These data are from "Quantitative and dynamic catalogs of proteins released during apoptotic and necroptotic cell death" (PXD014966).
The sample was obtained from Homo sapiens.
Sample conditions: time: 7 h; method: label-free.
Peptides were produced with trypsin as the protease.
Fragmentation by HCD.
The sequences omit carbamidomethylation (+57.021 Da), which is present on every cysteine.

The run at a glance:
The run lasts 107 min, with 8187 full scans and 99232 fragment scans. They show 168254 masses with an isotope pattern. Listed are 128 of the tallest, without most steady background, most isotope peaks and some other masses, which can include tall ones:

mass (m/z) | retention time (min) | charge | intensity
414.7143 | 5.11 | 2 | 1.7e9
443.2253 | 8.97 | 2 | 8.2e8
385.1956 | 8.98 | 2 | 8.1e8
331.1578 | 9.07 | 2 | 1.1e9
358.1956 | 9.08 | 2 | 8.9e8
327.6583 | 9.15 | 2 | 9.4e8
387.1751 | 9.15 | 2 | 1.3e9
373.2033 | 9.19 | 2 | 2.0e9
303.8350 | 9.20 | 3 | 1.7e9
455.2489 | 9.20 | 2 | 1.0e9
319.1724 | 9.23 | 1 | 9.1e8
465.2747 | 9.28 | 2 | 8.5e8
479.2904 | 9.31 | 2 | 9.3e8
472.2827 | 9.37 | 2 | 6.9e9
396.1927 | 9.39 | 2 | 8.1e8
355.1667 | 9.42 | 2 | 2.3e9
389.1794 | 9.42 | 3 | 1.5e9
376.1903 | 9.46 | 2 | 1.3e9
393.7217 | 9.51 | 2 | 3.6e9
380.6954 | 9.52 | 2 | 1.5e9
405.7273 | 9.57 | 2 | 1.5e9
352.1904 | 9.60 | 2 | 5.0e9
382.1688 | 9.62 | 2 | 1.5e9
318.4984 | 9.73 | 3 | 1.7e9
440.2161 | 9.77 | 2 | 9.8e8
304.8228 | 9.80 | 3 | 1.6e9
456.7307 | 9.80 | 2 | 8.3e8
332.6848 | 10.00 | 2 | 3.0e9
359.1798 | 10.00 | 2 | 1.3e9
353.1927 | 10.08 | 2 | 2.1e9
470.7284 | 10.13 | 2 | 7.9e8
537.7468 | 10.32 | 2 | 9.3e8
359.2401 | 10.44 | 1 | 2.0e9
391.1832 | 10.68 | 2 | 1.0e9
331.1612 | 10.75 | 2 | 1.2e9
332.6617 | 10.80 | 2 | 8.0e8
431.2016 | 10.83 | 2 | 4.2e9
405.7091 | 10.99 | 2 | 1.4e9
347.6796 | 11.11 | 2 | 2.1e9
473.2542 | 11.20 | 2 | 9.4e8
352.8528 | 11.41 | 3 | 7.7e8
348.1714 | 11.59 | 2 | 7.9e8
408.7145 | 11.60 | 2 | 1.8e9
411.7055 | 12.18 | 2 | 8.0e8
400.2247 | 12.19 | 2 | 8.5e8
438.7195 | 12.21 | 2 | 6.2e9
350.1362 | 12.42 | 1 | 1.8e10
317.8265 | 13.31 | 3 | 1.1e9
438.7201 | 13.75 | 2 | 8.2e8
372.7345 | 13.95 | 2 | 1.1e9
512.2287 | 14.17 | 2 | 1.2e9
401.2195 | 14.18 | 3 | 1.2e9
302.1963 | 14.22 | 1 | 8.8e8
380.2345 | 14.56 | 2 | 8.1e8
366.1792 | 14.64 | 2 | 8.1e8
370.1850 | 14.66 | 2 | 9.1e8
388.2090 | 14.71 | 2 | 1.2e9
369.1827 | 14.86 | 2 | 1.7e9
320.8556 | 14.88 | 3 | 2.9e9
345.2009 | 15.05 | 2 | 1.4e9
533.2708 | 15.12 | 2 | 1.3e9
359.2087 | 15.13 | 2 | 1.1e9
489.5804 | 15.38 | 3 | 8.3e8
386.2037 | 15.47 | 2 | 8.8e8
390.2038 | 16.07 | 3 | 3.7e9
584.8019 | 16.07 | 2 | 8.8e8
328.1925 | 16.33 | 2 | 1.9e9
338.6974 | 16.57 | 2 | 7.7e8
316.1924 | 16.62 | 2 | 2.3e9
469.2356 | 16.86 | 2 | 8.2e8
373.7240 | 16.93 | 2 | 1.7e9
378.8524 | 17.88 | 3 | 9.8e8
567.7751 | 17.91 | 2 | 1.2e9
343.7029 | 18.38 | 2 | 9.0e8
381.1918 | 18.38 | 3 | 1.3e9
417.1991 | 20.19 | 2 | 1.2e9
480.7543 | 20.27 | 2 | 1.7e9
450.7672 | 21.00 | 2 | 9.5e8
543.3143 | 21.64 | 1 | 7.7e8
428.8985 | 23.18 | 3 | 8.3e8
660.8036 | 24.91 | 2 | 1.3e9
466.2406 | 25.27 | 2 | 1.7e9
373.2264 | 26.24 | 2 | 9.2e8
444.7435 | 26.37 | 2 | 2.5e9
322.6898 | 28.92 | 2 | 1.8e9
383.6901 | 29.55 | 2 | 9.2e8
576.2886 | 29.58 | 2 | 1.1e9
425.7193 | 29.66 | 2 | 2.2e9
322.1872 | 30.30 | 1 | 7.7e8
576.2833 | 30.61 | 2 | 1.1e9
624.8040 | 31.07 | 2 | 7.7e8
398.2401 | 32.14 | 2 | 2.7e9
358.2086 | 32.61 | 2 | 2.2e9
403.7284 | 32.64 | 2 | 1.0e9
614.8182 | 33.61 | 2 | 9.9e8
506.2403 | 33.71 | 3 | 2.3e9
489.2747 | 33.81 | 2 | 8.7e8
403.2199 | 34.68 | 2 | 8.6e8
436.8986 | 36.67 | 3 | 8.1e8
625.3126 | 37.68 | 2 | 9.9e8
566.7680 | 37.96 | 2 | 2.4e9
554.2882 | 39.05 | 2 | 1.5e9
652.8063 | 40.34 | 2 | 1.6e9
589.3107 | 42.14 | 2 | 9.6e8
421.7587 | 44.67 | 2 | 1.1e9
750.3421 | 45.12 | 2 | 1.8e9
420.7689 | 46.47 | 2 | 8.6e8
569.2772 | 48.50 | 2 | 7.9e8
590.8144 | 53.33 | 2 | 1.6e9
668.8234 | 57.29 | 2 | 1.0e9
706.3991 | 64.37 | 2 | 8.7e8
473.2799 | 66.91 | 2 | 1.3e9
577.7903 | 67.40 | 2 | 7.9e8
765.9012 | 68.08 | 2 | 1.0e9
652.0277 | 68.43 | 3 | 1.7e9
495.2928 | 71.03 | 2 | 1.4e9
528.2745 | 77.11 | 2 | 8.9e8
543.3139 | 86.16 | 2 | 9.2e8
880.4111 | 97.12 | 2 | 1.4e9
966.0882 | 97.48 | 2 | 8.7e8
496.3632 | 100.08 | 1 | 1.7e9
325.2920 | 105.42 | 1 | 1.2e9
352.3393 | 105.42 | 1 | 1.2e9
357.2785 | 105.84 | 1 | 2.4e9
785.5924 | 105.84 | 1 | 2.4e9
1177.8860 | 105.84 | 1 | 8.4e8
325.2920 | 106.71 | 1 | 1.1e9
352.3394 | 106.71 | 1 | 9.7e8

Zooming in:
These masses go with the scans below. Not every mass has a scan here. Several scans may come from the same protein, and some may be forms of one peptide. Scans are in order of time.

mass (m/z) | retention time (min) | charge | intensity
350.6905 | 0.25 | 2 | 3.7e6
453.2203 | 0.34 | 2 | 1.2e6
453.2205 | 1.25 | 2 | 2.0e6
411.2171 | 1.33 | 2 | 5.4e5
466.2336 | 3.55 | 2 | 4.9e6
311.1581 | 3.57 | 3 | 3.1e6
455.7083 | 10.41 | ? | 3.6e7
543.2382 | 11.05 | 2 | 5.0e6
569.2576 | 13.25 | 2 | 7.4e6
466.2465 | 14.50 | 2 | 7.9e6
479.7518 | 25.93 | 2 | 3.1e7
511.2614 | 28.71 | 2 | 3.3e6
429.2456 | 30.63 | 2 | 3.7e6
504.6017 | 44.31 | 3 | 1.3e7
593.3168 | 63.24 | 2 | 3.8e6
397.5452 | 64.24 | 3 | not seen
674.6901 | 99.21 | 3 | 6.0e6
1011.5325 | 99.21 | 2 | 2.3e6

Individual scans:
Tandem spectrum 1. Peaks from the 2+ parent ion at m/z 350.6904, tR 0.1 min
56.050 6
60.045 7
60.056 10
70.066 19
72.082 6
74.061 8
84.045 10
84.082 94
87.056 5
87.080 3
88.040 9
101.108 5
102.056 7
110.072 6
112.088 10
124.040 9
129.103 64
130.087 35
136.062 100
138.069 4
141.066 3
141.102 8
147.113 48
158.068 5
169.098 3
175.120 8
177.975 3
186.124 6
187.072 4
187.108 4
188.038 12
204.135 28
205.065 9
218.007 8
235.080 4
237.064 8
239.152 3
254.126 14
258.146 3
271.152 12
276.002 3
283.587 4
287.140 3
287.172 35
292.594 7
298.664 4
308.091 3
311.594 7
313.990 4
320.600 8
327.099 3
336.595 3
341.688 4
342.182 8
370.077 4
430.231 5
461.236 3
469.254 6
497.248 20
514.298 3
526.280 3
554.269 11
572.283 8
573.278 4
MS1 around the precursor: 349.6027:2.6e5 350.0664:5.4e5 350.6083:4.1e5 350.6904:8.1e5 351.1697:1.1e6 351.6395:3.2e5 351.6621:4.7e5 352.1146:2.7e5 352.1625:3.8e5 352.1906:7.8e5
Peak annotations: 70.066 [imm. P] | 84.045 [imm. E-H2O] | 84.082 [imm. K-NH3] | 101.108 [imm. K] | 102.056 [imm. E] | 112.088 [imm. R-NH3] | 129.103 [y1-H2O] | 130.087 [y1-NH3] | 147.113 [y1] | 186.124 [y2-H2O] | 187.108 [y2-NH3] | 204.135 [y2] | 254.126 [b3-NH3] | 271.152 [b3] | 341.688 [precursor-H2O++] | 342.182 [precursor-NH3++] | 430.231 [y4] | 469.254 [a5] | 497.248 [b5] | 554.269 [b6]
Putative IDs:
1. RGGPEGK, probability 80%
Protein: Serine/arginine repetitive matrix protein 3 (SRRM3, A6NNA2), if the peptide is right

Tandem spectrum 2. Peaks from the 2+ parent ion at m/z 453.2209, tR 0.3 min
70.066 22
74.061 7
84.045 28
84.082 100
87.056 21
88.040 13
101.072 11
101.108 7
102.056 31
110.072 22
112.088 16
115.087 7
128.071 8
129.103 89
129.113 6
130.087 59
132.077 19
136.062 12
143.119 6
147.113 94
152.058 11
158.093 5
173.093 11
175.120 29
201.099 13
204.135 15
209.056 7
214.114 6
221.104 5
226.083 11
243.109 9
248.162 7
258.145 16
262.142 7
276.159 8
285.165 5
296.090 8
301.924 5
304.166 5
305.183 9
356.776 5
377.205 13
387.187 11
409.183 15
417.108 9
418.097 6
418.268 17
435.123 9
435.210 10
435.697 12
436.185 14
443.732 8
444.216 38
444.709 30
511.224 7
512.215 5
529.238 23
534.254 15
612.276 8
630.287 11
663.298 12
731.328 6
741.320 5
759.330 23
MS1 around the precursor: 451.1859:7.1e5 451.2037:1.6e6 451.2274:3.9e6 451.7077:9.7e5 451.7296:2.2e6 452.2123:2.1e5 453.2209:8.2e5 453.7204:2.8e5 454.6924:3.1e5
Peak annotations: 74.061 [imm. T] | 84.045 [imm. E-H2O] | 84.082 [imm. K-NH3] | 88.040 [imm. D] | 101.072 [a1] | 101.108 [imm. K] | 102.056 [imm. E] | 112.088 [imm. R-NH3] | 129.103 [y1-H2O] | 129.113 [imm. R] | 130.087 [y1-NH3] | 147.113 [y1] | 258.145 [y2-H2O] | 276.159 [y2] | 285.165 [b2] | 377.205 [y3] | 444.216 [precursor-H2O++] | 444.709 [precursor-NH3++] | 511.224 [b4-H2O] | 512.215 [b4-NH3] | 529.238 [b4] | 612.276 [b5-H2O] | 630.287 [b5] | 741.320 [b6-H2O] | 759.330 [b6]
Putative IDs:
1. QREDTEK, probability 95%
Protein: Huntingtin-interacting protein 1 (HIP1, O00291)

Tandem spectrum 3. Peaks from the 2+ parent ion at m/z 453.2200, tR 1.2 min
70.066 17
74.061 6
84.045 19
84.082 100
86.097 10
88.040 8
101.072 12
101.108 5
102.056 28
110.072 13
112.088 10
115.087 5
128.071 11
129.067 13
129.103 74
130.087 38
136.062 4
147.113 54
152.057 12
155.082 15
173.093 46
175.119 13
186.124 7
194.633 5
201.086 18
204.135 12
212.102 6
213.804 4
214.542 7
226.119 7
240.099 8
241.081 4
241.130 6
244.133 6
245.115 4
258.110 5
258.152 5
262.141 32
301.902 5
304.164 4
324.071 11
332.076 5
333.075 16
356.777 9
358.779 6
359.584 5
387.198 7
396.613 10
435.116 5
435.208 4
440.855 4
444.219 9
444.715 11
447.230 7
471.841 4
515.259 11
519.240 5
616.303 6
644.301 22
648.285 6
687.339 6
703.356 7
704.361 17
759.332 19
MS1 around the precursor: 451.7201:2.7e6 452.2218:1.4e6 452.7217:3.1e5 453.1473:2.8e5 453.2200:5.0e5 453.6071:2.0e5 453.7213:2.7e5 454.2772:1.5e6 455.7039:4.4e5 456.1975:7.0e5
Peak annotations: 74.061 [a1] | 84.045 [imm. E-H2O] | 84.082 [imm. K-NH3] | 88.040 [imm. D] | 101.108 [imm. K] | 102.056 [imm. E] | 112.088 [imm. R-NH3] | 129.103 [y1-H2O] | 130.087 [y1-NH3] | 147.113 [y1] | 240.099 [internal EGA-H2O] | 241.130 [b2-NH3] | 244.133 [y2-H2O] | 245.115 [y2-NH3] | 258.110 [internal EGA] | 258.152 [b2] | 262.141 [y2] | 387.198 [b3] | 444.219 [b4] | 444.715 [precursor-NH3++] | 515.259 [b5] | 519.240 [y5] | 616.303 [a6] | 644.301 [b6] | 648.285 [y6] | 759.332 [b7]
Putative IDs:
1. TREGAEDK, probability 99%
Protein: Golgi-resident adenosine 3',5'-bisphosphate 3'-phosphatase (BPNT2, Q9NX62)

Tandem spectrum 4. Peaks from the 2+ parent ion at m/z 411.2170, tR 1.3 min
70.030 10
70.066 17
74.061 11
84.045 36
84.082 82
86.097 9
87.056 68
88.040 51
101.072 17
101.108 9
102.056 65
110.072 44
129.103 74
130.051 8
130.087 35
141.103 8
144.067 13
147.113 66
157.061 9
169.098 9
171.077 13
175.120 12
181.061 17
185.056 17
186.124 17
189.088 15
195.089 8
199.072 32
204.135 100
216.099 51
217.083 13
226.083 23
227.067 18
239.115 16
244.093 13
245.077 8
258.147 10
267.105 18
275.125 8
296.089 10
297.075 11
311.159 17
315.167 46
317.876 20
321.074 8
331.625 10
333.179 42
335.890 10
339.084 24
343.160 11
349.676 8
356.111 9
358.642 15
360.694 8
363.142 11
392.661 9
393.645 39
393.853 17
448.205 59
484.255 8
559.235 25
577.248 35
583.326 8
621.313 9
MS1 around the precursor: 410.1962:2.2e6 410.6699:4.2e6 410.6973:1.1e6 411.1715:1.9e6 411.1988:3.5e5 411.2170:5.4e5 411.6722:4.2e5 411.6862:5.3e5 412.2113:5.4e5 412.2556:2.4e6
Peak annotations: 74.061 [a1] | 84.045 [imm. E-H2O] | 84.082 [imm. K-NH3] | 101.108 [imm. K] | 102.056 [imm. E] | 110.072 [imm. H] | 129.103 [y1-H2O] | 130.087 [y1-NH3] | 147.113 [y1] | 239.115 [b2] | 258.147 [y2-H2O] | 360.694 [y6++] | 583.326 [y5]
Putative IDs:
1. THHVAEK, probability 45%
2. ESWLTGK at M+1, probability 5%
Protein: WD repeat-containing protein 62 (WDR62, O43379), if the peptide is right

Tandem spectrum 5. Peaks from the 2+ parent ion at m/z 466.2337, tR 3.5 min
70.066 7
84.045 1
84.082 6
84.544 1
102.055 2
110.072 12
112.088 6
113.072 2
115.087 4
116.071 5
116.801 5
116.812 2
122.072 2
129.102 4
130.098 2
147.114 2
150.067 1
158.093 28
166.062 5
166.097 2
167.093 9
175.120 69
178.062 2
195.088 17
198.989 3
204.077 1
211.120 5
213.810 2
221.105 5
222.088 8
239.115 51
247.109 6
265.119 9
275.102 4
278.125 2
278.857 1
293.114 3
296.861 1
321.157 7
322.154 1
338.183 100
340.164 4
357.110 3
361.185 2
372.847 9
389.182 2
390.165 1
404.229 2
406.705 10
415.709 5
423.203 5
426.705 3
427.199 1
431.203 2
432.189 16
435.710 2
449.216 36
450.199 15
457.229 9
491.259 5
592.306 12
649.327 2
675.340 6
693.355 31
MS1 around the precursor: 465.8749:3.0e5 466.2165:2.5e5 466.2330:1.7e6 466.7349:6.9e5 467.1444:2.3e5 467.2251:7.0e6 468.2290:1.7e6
Peak annotations: 110.072 [imm. H] | 112.088 [imm. R-NH3] | 158.093 [y1-NH3] | 175.120 [y1] | 211.120 [a2] | 239.115 [b2] | 322.154 [b3-H2O] | 340.164 [b3] | 404.229 [y4] | 406.705 [y8-H2O++] | 415.709 [y8++] | 423.203 [b4-H2O] | 457.229 [precursor-H2O++] | 491.259 [y5] | 592.306 [y6] | 675.340 [y7-H2O] | 693.355 [y7]
Putative IDs:
1. THTTSASAR, probability 99%
Protein: Phenylalanine--tRNA ligase alpha subunit (FARSA, Q9Y285)

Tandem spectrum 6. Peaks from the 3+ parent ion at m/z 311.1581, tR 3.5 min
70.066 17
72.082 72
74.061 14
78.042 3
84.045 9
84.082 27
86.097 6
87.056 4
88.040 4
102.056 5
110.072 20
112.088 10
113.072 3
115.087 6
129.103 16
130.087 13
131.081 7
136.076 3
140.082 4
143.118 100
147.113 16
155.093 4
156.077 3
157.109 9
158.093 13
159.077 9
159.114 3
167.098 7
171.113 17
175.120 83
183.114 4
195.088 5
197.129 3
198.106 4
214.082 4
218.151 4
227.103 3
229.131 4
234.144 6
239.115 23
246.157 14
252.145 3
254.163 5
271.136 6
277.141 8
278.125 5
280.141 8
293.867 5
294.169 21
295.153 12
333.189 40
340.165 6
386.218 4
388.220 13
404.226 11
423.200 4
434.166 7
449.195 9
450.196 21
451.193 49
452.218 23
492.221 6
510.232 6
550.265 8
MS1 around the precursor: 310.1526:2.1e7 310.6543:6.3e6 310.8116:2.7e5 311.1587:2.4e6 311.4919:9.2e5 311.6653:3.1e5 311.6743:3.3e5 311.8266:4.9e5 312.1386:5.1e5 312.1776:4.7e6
Same neutral mass as scan 5, in a different charge state and at about the same time. Recurring here: scan 5's b2, b3, y1 and y4.
Peak annotations: 74.061 [a1] | 110.072 [imm. H] | 112.088 [imm. R-NH3] | 157.109 [y1-H2O] | 158.093 [y1-NH3] | 167.098 [y3++] | 175.120 [y1] | 198.106 [y6+++] | 229.131 [y2-NH3] | 239.115 [b2] | 246.157 [y2] | 333.189 [y3] | 340.165 [b3] | 386.218 [y4-H2O] | 404.226 [y4] | 423.200 [b4-H2O] | 510.232 [b5-H2O]
Putative IDs:
1. THTTSASAR, probability 99%
Protein: Phenylalanine--tRNA ligase alpha subunit (FARSA, Q9Y285)

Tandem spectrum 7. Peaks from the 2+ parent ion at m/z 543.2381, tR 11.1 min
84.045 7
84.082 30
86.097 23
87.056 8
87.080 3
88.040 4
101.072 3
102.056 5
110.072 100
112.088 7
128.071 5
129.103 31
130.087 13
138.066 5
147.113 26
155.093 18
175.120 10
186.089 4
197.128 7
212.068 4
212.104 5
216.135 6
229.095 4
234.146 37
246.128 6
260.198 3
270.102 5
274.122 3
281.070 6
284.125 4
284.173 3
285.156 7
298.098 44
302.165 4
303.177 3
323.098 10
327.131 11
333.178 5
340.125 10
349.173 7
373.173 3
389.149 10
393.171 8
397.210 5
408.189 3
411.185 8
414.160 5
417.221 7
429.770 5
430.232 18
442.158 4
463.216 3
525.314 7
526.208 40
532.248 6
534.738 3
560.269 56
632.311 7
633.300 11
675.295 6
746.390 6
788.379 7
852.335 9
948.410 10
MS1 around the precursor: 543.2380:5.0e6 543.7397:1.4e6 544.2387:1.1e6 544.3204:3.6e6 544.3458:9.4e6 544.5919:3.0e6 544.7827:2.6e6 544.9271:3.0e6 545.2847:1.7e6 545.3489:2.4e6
Peak annotations: 84.082 [imm. K-NH3] | 86.097 [imm. L/I] | 87.056 [imm. N] | 88.040 [imm. D] | 110.072 [imm. H] | 129.103 [y1-H2O] | 130.087 [y1-NH3] | 147.113 [y1] | 212.104 [internal PN] | 216.135 [y2-H2O] | 234.146 [y2] | 246.128 [internal CI-CO] | 270.102 [a2] | 274.122 [internal CI] | 298.098 [b2] | 327.131 [internal DPN] | 349.173 [y3] | 389.149 [internal CID] | 393.171 [b3-H2O] | 411.185 [b3] | 442.158 [internal DPND] | 463.216 [y4] | 526.208 [b4] | 560.269 [y5] | 675.295 [y6] | 788.379 [y7] | 852.335 [b7] | 948.410 [y8]
Putative IDs:
1. HCIDPNDSK, probability 99%
Protein: Prostaglandin E synthase 3 (PTGES3, Q15185)

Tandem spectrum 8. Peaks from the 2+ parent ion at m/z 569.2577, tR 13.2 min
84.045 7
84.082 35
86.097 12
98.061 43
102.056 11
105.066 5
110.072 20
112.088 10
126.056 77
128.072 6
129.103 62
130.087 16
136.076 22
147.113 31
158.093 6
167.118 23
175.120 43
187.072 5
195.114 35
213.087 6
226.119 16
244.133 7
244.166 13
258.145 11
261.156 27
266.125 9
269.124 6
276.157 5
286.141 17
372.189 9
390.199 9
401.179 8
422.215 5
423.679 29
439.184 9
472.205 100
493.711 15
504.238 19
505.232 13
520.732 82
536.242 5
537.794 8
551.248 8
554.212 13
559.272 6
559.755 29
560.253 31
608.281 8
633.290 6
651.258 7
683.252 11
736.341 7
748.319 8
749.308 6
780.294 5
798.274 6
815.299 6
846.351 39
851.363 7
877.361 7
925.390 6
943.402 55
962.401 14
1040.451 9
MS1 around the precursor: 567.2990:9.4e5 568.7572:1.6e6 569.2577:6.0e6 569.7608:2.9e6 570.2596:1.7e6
Peak annotations: 84.045 [imm. E-H2O] | 84.082 [imm. K-NH3] | 102.056 [imm. E] | 129.103 [y1-H2O] | 130.087 [y1-NH3] | 147.113 [y1] | 167.118 [a2] | 195.114 [b2] | 244.133 [y2-NH3] | 261.156 [y2] | 372.189 [y3-H2O] | 390.199 [y3] | 423.679 [y7++] | 439.184 [internal PPED] | 472.205 [y8++] | 505.232 [y4] | 520.732 [y9++] | 554.212 [internal PPEDD] | 560.253 [precursor-H2O++] | 633.290 [b6] | 683.252 [internal PPEDDE] | 748.319 [b7] | 846.351 [y7] | 877.361 [b8] | 925.390 [y8-H2O] | 943.402 [y8] | 1040.451 [y9]
Putative IDs:
1. PPPPEDDENK, probability 99%
Protein: S-phase kinase-associated protein 1 (SKP1, P63208)

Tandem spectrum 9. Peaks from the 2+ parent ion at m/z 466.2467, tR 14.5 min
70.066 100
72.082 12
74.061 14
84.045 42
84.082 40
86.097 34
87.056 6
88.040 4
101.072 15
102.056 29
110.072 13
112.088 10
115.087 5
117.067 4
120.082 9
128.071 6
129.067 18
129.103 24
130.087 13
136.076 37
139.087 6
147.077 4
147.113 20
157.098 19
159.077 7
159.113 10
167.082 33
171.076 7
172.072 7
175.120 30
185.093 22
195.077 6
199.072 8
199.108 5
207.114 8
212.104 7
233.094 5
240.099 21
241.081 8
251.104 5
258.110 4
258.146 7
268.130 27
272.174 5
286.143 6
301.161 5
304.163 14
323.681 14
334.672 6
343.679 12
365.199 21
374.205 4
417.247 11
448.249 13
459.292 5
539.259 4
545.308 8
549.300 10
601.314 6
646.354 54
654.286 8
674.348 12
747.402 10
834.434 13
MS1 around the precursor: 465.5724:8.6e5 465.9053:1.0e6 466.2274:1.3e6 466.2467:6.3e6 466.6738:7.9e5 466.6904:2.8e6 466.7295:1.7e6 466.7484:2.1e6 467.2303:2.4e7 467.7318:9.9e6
Peak annotations: 70.066 [imm. P] | 74.061 [imm. T] | 112.088 [imm. R-NH3] | 157.098 [a2] | 167.082 [b2-H2O] | 175.120 [y1] | 185.093 [b2] | 199.108 [internal TP] | 258.146 [a3] | 268.130 [b3-H2O] | 286.143 [b3] | 323.681 [y6++] | 365.199 [y7-H2O++] | 374.205 [y7++] | 448.249 [y4] | 549.300 [y5] | 646.354 [y6] | 747.402 [y7] | 834.434 [y8]
Putative IDs:
1. PSTPTTATR, probability 99%
Protein: Spastin (SPAST, Q9UBP0)

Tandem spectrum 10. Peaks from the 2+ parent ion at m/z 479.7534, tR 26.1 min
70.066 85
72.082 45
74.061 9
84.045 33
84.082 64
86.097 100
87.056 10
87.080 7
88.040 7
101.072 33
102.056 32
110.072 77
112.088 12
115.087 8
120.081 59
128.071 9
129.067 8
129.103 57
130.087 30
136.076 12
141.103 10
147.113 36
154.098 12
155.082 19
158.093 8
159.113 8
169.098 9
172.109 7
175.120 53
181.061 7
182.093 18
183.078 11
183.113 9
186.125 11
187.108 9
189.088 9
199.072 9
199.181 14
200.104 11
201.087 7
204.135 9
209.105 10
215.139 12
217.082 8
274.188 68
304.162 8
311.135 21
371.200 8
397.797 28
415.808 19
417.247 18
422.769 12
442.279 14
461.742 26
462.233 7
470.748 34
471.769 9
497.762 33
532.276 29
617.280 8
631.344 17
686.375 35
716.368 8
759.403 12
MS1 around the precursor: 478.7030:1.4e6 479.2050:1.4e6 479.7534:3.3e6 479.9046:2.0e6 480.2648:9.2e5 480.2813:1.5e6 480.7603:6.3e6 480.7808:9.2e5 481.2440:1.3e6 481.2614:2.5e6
Peak annotations: 72.082 [imm. V] | 84.045 [imm. E-H2O] | 86.097 [imm. L/I] | 88.040 [imm. D] | 101.072 [a1] | 102.056 [imm. E] | 112.088 [imm. R-NH3] | 158.093 [y1-NH3] | 172.109 [a2] | 175.120 [y1] | 182.093 [b2-H2O] | 183.078 [b2-NH3] | 200.104 [b2] | 304.162 [y2] | 311.135 [b3-NH3] | 371.200 [y6-H2O++] | 417.247 [y3] | 470.748 [precursor-H2O++] | 532.276 [y4] | 631.344 [y5] | 759.403 [y6]
Putative IDs:
1. QAQVDLER, probability 99%
Protein: Huntingtin-interacting protein 1 (HIP1, O00291)

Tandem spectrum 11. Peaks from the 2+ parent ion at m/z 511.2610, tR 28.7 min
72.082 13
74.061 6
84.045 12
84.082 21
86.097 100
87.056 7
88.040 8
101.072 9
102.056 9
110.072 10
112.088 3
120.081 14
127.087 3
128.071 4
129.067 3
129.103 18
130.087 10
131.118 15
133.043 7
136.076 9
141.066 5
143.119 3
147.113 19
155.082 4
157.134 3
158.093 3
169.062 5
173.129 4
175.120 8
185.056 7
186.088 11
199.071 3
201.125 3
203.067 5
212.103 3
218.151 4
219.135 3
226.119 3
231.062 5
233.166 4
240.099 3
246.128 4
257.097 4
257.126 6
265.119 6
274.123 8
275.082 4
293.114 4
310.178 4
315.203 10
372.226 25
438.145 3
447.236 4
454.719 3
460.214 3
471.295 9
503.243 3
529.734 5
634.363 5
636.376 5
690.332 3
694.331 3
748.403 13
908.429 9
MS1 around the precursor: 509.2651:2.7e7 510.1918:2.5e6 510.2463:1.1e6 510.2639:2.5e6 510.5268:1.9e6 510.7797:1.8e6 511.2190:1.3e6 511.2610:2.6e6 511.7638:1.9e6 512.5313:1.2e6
Peak annotations: 72.082 [imm. V] | 84.082 [imm. K-NH3] | 86.097 [imm. L/I] | 87.056 [imm. N] | 127.087 [internal GP-CO] | 129.103 [y1-H2O] | 130.087 [y1-NH3] | 133.043 [imm. C(cam)] | 136.076 [imm. Y] | 147.113 [y1] | 155.082 [internal GP] | 201.125 [y2-NH3] | 218.151 [y2] | 226.119 [internal GPA] | 246.128 [a2] | 274.123 [b2] | 275.082 [internal CN] | 315.203 [y3] | 372.226 [y4] | 438.145 [internal CNY] | 454.719 [y8++] | 471.295 [y5] | 634.363 [y6] | 748.403 [y7] | 908.429 [y8]
Putative IDs:
1. ICNYVGPAK, probability 99%
Protein: Nuclear factor NF-kappa-B p105 subunit (NFKB1, P19838)

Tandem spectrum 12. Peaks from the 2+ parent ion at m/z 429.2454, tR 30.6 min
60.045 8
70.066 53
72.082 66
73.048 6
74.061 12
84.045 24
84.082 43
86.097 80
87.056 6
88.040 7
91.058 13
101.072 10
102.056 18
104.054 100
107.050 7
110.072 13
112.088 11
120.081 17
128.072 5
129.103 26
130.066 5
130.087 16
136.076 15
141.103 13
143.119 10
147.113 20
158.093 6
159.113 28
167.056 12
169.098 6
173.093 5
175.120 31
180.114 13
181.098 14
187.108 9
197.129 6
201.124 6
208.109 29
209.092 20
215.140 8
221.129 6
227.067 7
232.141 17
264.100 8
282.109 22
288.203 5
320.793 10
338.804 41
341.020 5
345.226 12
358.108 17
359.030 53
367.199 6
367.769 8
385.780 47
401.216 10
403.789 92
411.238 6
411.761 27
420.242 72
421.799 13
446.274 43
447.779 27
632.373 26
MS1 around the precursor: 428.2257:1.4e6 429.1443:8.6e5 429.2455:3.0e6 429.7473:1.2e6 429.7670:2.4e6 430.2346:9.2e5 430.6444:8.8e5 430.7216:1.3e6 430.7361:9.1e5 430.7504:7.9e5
Peak annotations: 60.045 [imm. S] | 70.066 [imm. P] | 72.082 [imm. V] | 74.061 [imm. T] | 84.045 [imm. Q-NH3] | 86.097 [imm. L/I] | 101.072 [a1] | 112.088 [imm. R-NH3] | 158.093 [y1-NH3] | 175.120 [y1] | 208.109 [b2-H2O] | 209.092 [b2-NH3] | 232.141 [y2] | 345.226 [y3] | 420.242 [precursor-H2O++] | 446.274 [y4] | 632.373 [y6]
Putative IDs:
1. QPSVTIGR, probability 99%
Protein: Forkhead box protein K1 (FOXK1, P85037)

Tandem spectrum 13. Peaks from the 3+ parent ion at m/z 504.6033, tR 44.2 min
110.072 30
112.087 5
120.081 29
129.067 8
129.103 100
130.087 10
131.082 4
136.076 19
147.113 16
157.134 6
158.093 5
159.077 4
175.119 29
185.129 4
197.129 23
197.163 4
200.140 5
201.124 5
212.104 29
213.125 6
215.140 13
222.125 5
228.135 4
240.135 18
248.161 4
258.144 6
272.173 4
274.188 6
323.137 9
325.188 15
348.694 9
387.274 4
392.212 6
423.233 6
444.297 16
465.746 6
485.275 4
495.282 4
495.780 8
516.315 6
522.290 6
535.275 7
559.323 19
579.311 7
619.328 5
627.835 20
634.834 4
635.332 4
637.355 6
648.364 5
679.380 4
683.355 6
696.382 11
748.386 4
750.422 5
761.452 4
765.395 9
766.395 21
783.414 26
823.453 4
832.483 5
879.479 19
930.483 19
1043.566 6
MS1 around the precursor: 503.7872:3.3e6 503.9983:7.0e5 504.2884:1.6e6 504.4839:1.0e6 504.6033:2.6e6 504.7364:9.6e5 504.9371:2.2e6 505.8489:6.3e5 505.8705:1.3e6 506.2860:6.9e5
Peak annotations: 110.072 [imm. H] | 112.087 [imm. R-NH3] | 120.081 [imm. F] | 158.093 [y1-NH3] | 175.119 [y1] | 200.140 [internal NL-CO] | 212.104 [internal PN] | 228.135 [internal NL] | 240.135 [b2-H2O] | 258.144 [b2] | 274.188 [y2] | 325.188 [internal PNL] | 348.694 [y6++] | 392.212 [y7++] | 444.297 [y4] | 465.746 [y8++] | 522.290 [y9++] | 559.323 [y5] | 579.311 [y10++] | 619.328 [y11-NH3++] | 627.835 [y11++] | 683.355 [y12-H2O++] | 696.382 [y6] | 766.395 [y7-NH3] | 783.414 [y7] | 930.483 [y8] | 1043.566 [y9]
Putative IDs:
1. KEPNLFSHDAVVR, probability 99%
Protein: Proto-oncogene c-Rel (REL, Q04864)

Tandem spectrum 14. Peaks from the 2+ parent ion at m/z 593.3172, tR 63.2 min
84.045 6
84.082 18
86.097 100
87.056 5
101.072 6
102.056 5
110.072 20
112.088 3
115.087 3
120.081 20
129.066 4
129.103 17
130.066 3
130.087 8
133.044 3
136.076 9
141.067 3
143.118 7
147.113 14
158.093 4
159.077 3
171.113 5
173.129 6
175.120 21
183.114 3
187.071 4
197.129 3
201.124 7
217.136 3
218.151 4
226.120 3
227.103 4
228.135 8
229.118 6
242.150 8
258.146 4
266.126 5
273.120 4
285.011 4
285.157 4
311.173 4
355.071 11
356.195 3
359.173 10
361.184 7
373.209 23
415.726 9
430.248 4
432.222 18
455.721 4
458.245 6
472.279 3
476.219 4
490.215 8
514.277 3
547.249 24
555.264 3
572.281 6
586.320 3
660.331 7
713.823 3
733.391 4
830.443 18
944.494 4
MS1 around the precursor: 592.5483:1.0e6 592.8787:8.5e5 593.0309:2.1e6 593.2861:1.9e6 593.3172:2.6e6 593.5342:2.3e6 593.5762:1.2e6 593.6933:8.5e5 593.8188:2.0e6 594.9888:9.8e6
Peak annotations: 84.045 [imm. E-H2O] | 84.082 [imm. K-NH3] | 86.097 [imm. L/I] | 87.056 [imm. N] | 101.072 [a2] | 102.056 [imm. E] | 120.081 [imm. F] | 129.066 [b2] | 129.103 [y1-H2O] | 130.087 [y1-NH3] | 143.118 [internal GI-CO] | 147.113 [y1] | 171.113 [internal GI] | 197.129 [internal VP] | 227.103 [internal PE] | 228.135 [internal IN] | 242.150 [b3] | 258.146 [y2-H2O] | 285.157 [internal GIN] | 311.173 [internal NVP] | 356.195 [b4] | 359.173 [internal NPF] | 373.209 [y3] | 415.726 [y7++] | 458.245 [internal PFNV] | 472.279 [y4] | 586.320 [y5] | 733.391 [y6] | 830.443 [y7] | 944.494 [y8]
Putative IDs:
1. AGINPFNVPEK, probability 99%
Protein: Proto-oncogene c-Rel (REL, Q04864)

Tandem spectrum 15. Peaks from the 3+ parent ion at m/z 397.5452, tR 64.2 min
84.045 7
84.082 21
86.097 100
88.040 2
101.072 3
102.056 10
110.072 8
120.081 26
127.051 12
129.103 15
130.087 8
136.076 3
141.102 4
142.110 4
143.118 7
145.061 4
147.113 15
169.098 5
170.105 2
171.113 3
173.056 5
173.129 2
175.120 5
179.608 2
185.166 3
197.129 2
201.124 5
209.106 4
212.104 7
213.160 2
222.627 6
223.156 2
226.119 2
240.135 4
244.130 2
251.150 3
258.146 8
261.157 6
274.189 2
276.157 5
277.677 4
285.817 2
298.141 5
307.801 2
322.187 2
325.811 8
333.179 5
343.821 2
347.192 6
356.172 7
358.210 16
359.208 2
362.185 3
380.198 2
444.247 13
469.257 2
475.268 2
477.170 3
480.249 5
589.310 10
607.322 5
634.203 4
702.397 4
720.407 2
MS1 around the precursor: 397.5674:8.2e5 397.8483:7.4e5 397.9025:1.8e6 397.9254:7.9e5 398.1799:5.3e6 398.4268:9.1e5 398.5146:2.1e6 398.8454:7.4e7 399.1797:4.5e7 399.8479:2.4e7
Peak annotations: 84.045 [imm. E-H2O] | 84.082 [imm. K-NH3] | 86.097 [imm. L/I] | 102.056 [imm. E] | 110.072 [imm. H] | 120.081 [imm. F] | 129.103 [y1-H2O] | 130.087 [y1-NH3] | 147.113 [y1] | 209.106 [internal AH] | 223.156 [internal HL-CO] | 251.150 [internal HL] | 258.146 [y2-H2O] | 276.157 [y2] | 322.187 [internal AHL] | 333.179 [y3] | 347.192 [b6-H2O++] | 356.172 [b3] | 469.257 [b4] | 480.249 [y4]
Putative IDs:
1. FAHLLEFGEK, probability 99%
Protein: Transcription factor IIIB 90 kDa subunit (BRF1, Q92994)

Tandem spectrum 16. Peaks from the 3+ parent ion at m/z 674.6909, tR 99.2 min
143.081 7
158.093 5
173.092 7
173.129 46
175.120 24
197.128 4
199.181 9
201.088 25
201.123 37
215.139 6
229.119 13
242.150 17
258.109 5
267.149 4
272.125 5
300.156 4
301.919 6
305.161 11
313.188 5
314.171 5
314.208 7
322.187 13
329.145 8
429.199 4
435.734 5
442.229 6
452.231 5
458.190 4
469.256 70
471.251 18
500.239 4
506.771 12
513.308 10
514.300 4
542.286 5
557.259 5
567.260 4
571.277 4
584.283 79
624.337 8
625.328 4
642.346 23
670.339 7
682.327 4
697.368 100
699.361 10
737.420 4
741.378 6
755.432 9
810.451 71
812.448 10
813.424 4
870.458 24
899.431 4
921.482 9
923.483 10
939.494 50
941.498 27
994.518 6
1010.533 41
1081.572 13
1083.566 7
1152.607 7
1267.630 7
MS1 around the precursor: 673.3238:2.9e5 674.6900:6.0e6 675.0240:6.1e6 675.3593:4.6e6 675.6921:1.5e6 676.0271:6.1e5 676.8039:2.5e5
Peak annotations: 143.081 [internal AA] | 158.093 [y1-NH3] | 173.092 [internal AE-CO] | 173.129 [a2] | 175.120 [y1] | 201.088 [internal AE] | 201.123 [b2] | 229.119 [internal ID] | 242.150 [internal IQ] | 258.109 [internal DAA] | 272.125 [internal AAE] | 300.156 [internal IDA] | 305.161 [y2-NH3] | 313.188 [internal IQA] | 314.171 [internal AEI] | 314.208 [b3] | 322.187 [y2] | 329.145 [internal QAE] | 429.199 [internal AEID] | 442.229 [internal IQAE] | 452.231 [y3-NH3] | 469.256 [y3] | 513.308 [b5] | 567.260 [y4-NH3] | 584.283 [y4] | 624.337 [b6-H2O] | 642.346 [b6] | 697.368 [y5] | 737.420 [b7-H2O] | 755.432 [b7] | 810.451 [y6] | 870.458 [b8] | 921.482 [y7-H2O] | 923.483 [b9-H2O] | 939.494 [y7] | 941.498 [b9] | 994.518 [b10-H2O] | 1010.533 [y8] | 1081.572 [y9] | 1083.566 [b11] | 1152.607 [y10] | 1267.630 [y11]
Putative IDs:
1. TVIQAEIDAAAELIDFFR, probability 99%
Protein: Delta-1-pyrroline-5-carboxylate dehydrogenase, mitochondrial (ALDH4A1, P30038)

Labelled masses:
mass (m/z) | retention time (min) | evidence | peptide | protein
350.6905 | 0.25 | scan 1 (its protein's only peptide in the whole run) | RGGPEGK (uncertain) | SRRM3, if the peptide is right (rests on one peptide)
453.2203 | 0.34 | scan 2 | QREDTEK | HIP1
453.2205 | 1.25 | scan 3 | TREGAEDK | BPNT2
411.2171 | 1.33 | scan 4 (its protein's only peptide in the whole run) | THHVAEK (only a guess) | WDR62, if the peptide is right (rests on one peptide)
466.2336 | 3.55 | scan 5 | THTTSASAR | FARSA
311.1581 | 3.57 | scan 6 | THTTSASAR | FARSA
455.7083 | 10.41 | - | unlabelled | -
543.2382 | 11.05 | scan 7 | HCIDPNDSK | PTGES3
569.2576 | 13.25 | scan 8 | PPPPEDDENK | SKP1
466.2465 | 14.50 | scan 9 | PSTPTTATR | SPAST
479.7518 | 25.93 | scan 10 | QAQVDLER | HIP1
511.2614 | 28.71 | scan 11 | ICNYVGPAK | NFKB1
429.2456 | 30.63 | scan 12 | QPSVTIGR | FOXK1
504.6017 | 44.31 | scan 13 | KEPNLFSHDAVVR | REL
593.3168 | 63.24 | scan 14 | AGINPFNVPEK | REL
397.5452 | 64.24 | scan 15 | FAHLLEFGEK | BRF1
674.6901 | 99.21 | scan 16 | TVIQAEIDAAAELIDFFR | ALDH4A1
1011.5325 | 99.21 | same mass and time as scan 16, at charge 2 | TVIQAEIDAAAELIDFFR | ALDH4A1

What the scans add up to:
- Scans 2 and 10: 2 peptides of Huntingtin-interacting protein 1 (HIP1, O00291). These scans cover residues 443-449 and 501-508 of its 1037 residues.
- Scans 13 and 14: 2 peptides of Proto-oncogene c-Rel (REL, Q04864). These scans cover residues 125-135 and 362-374 of its 619 residues.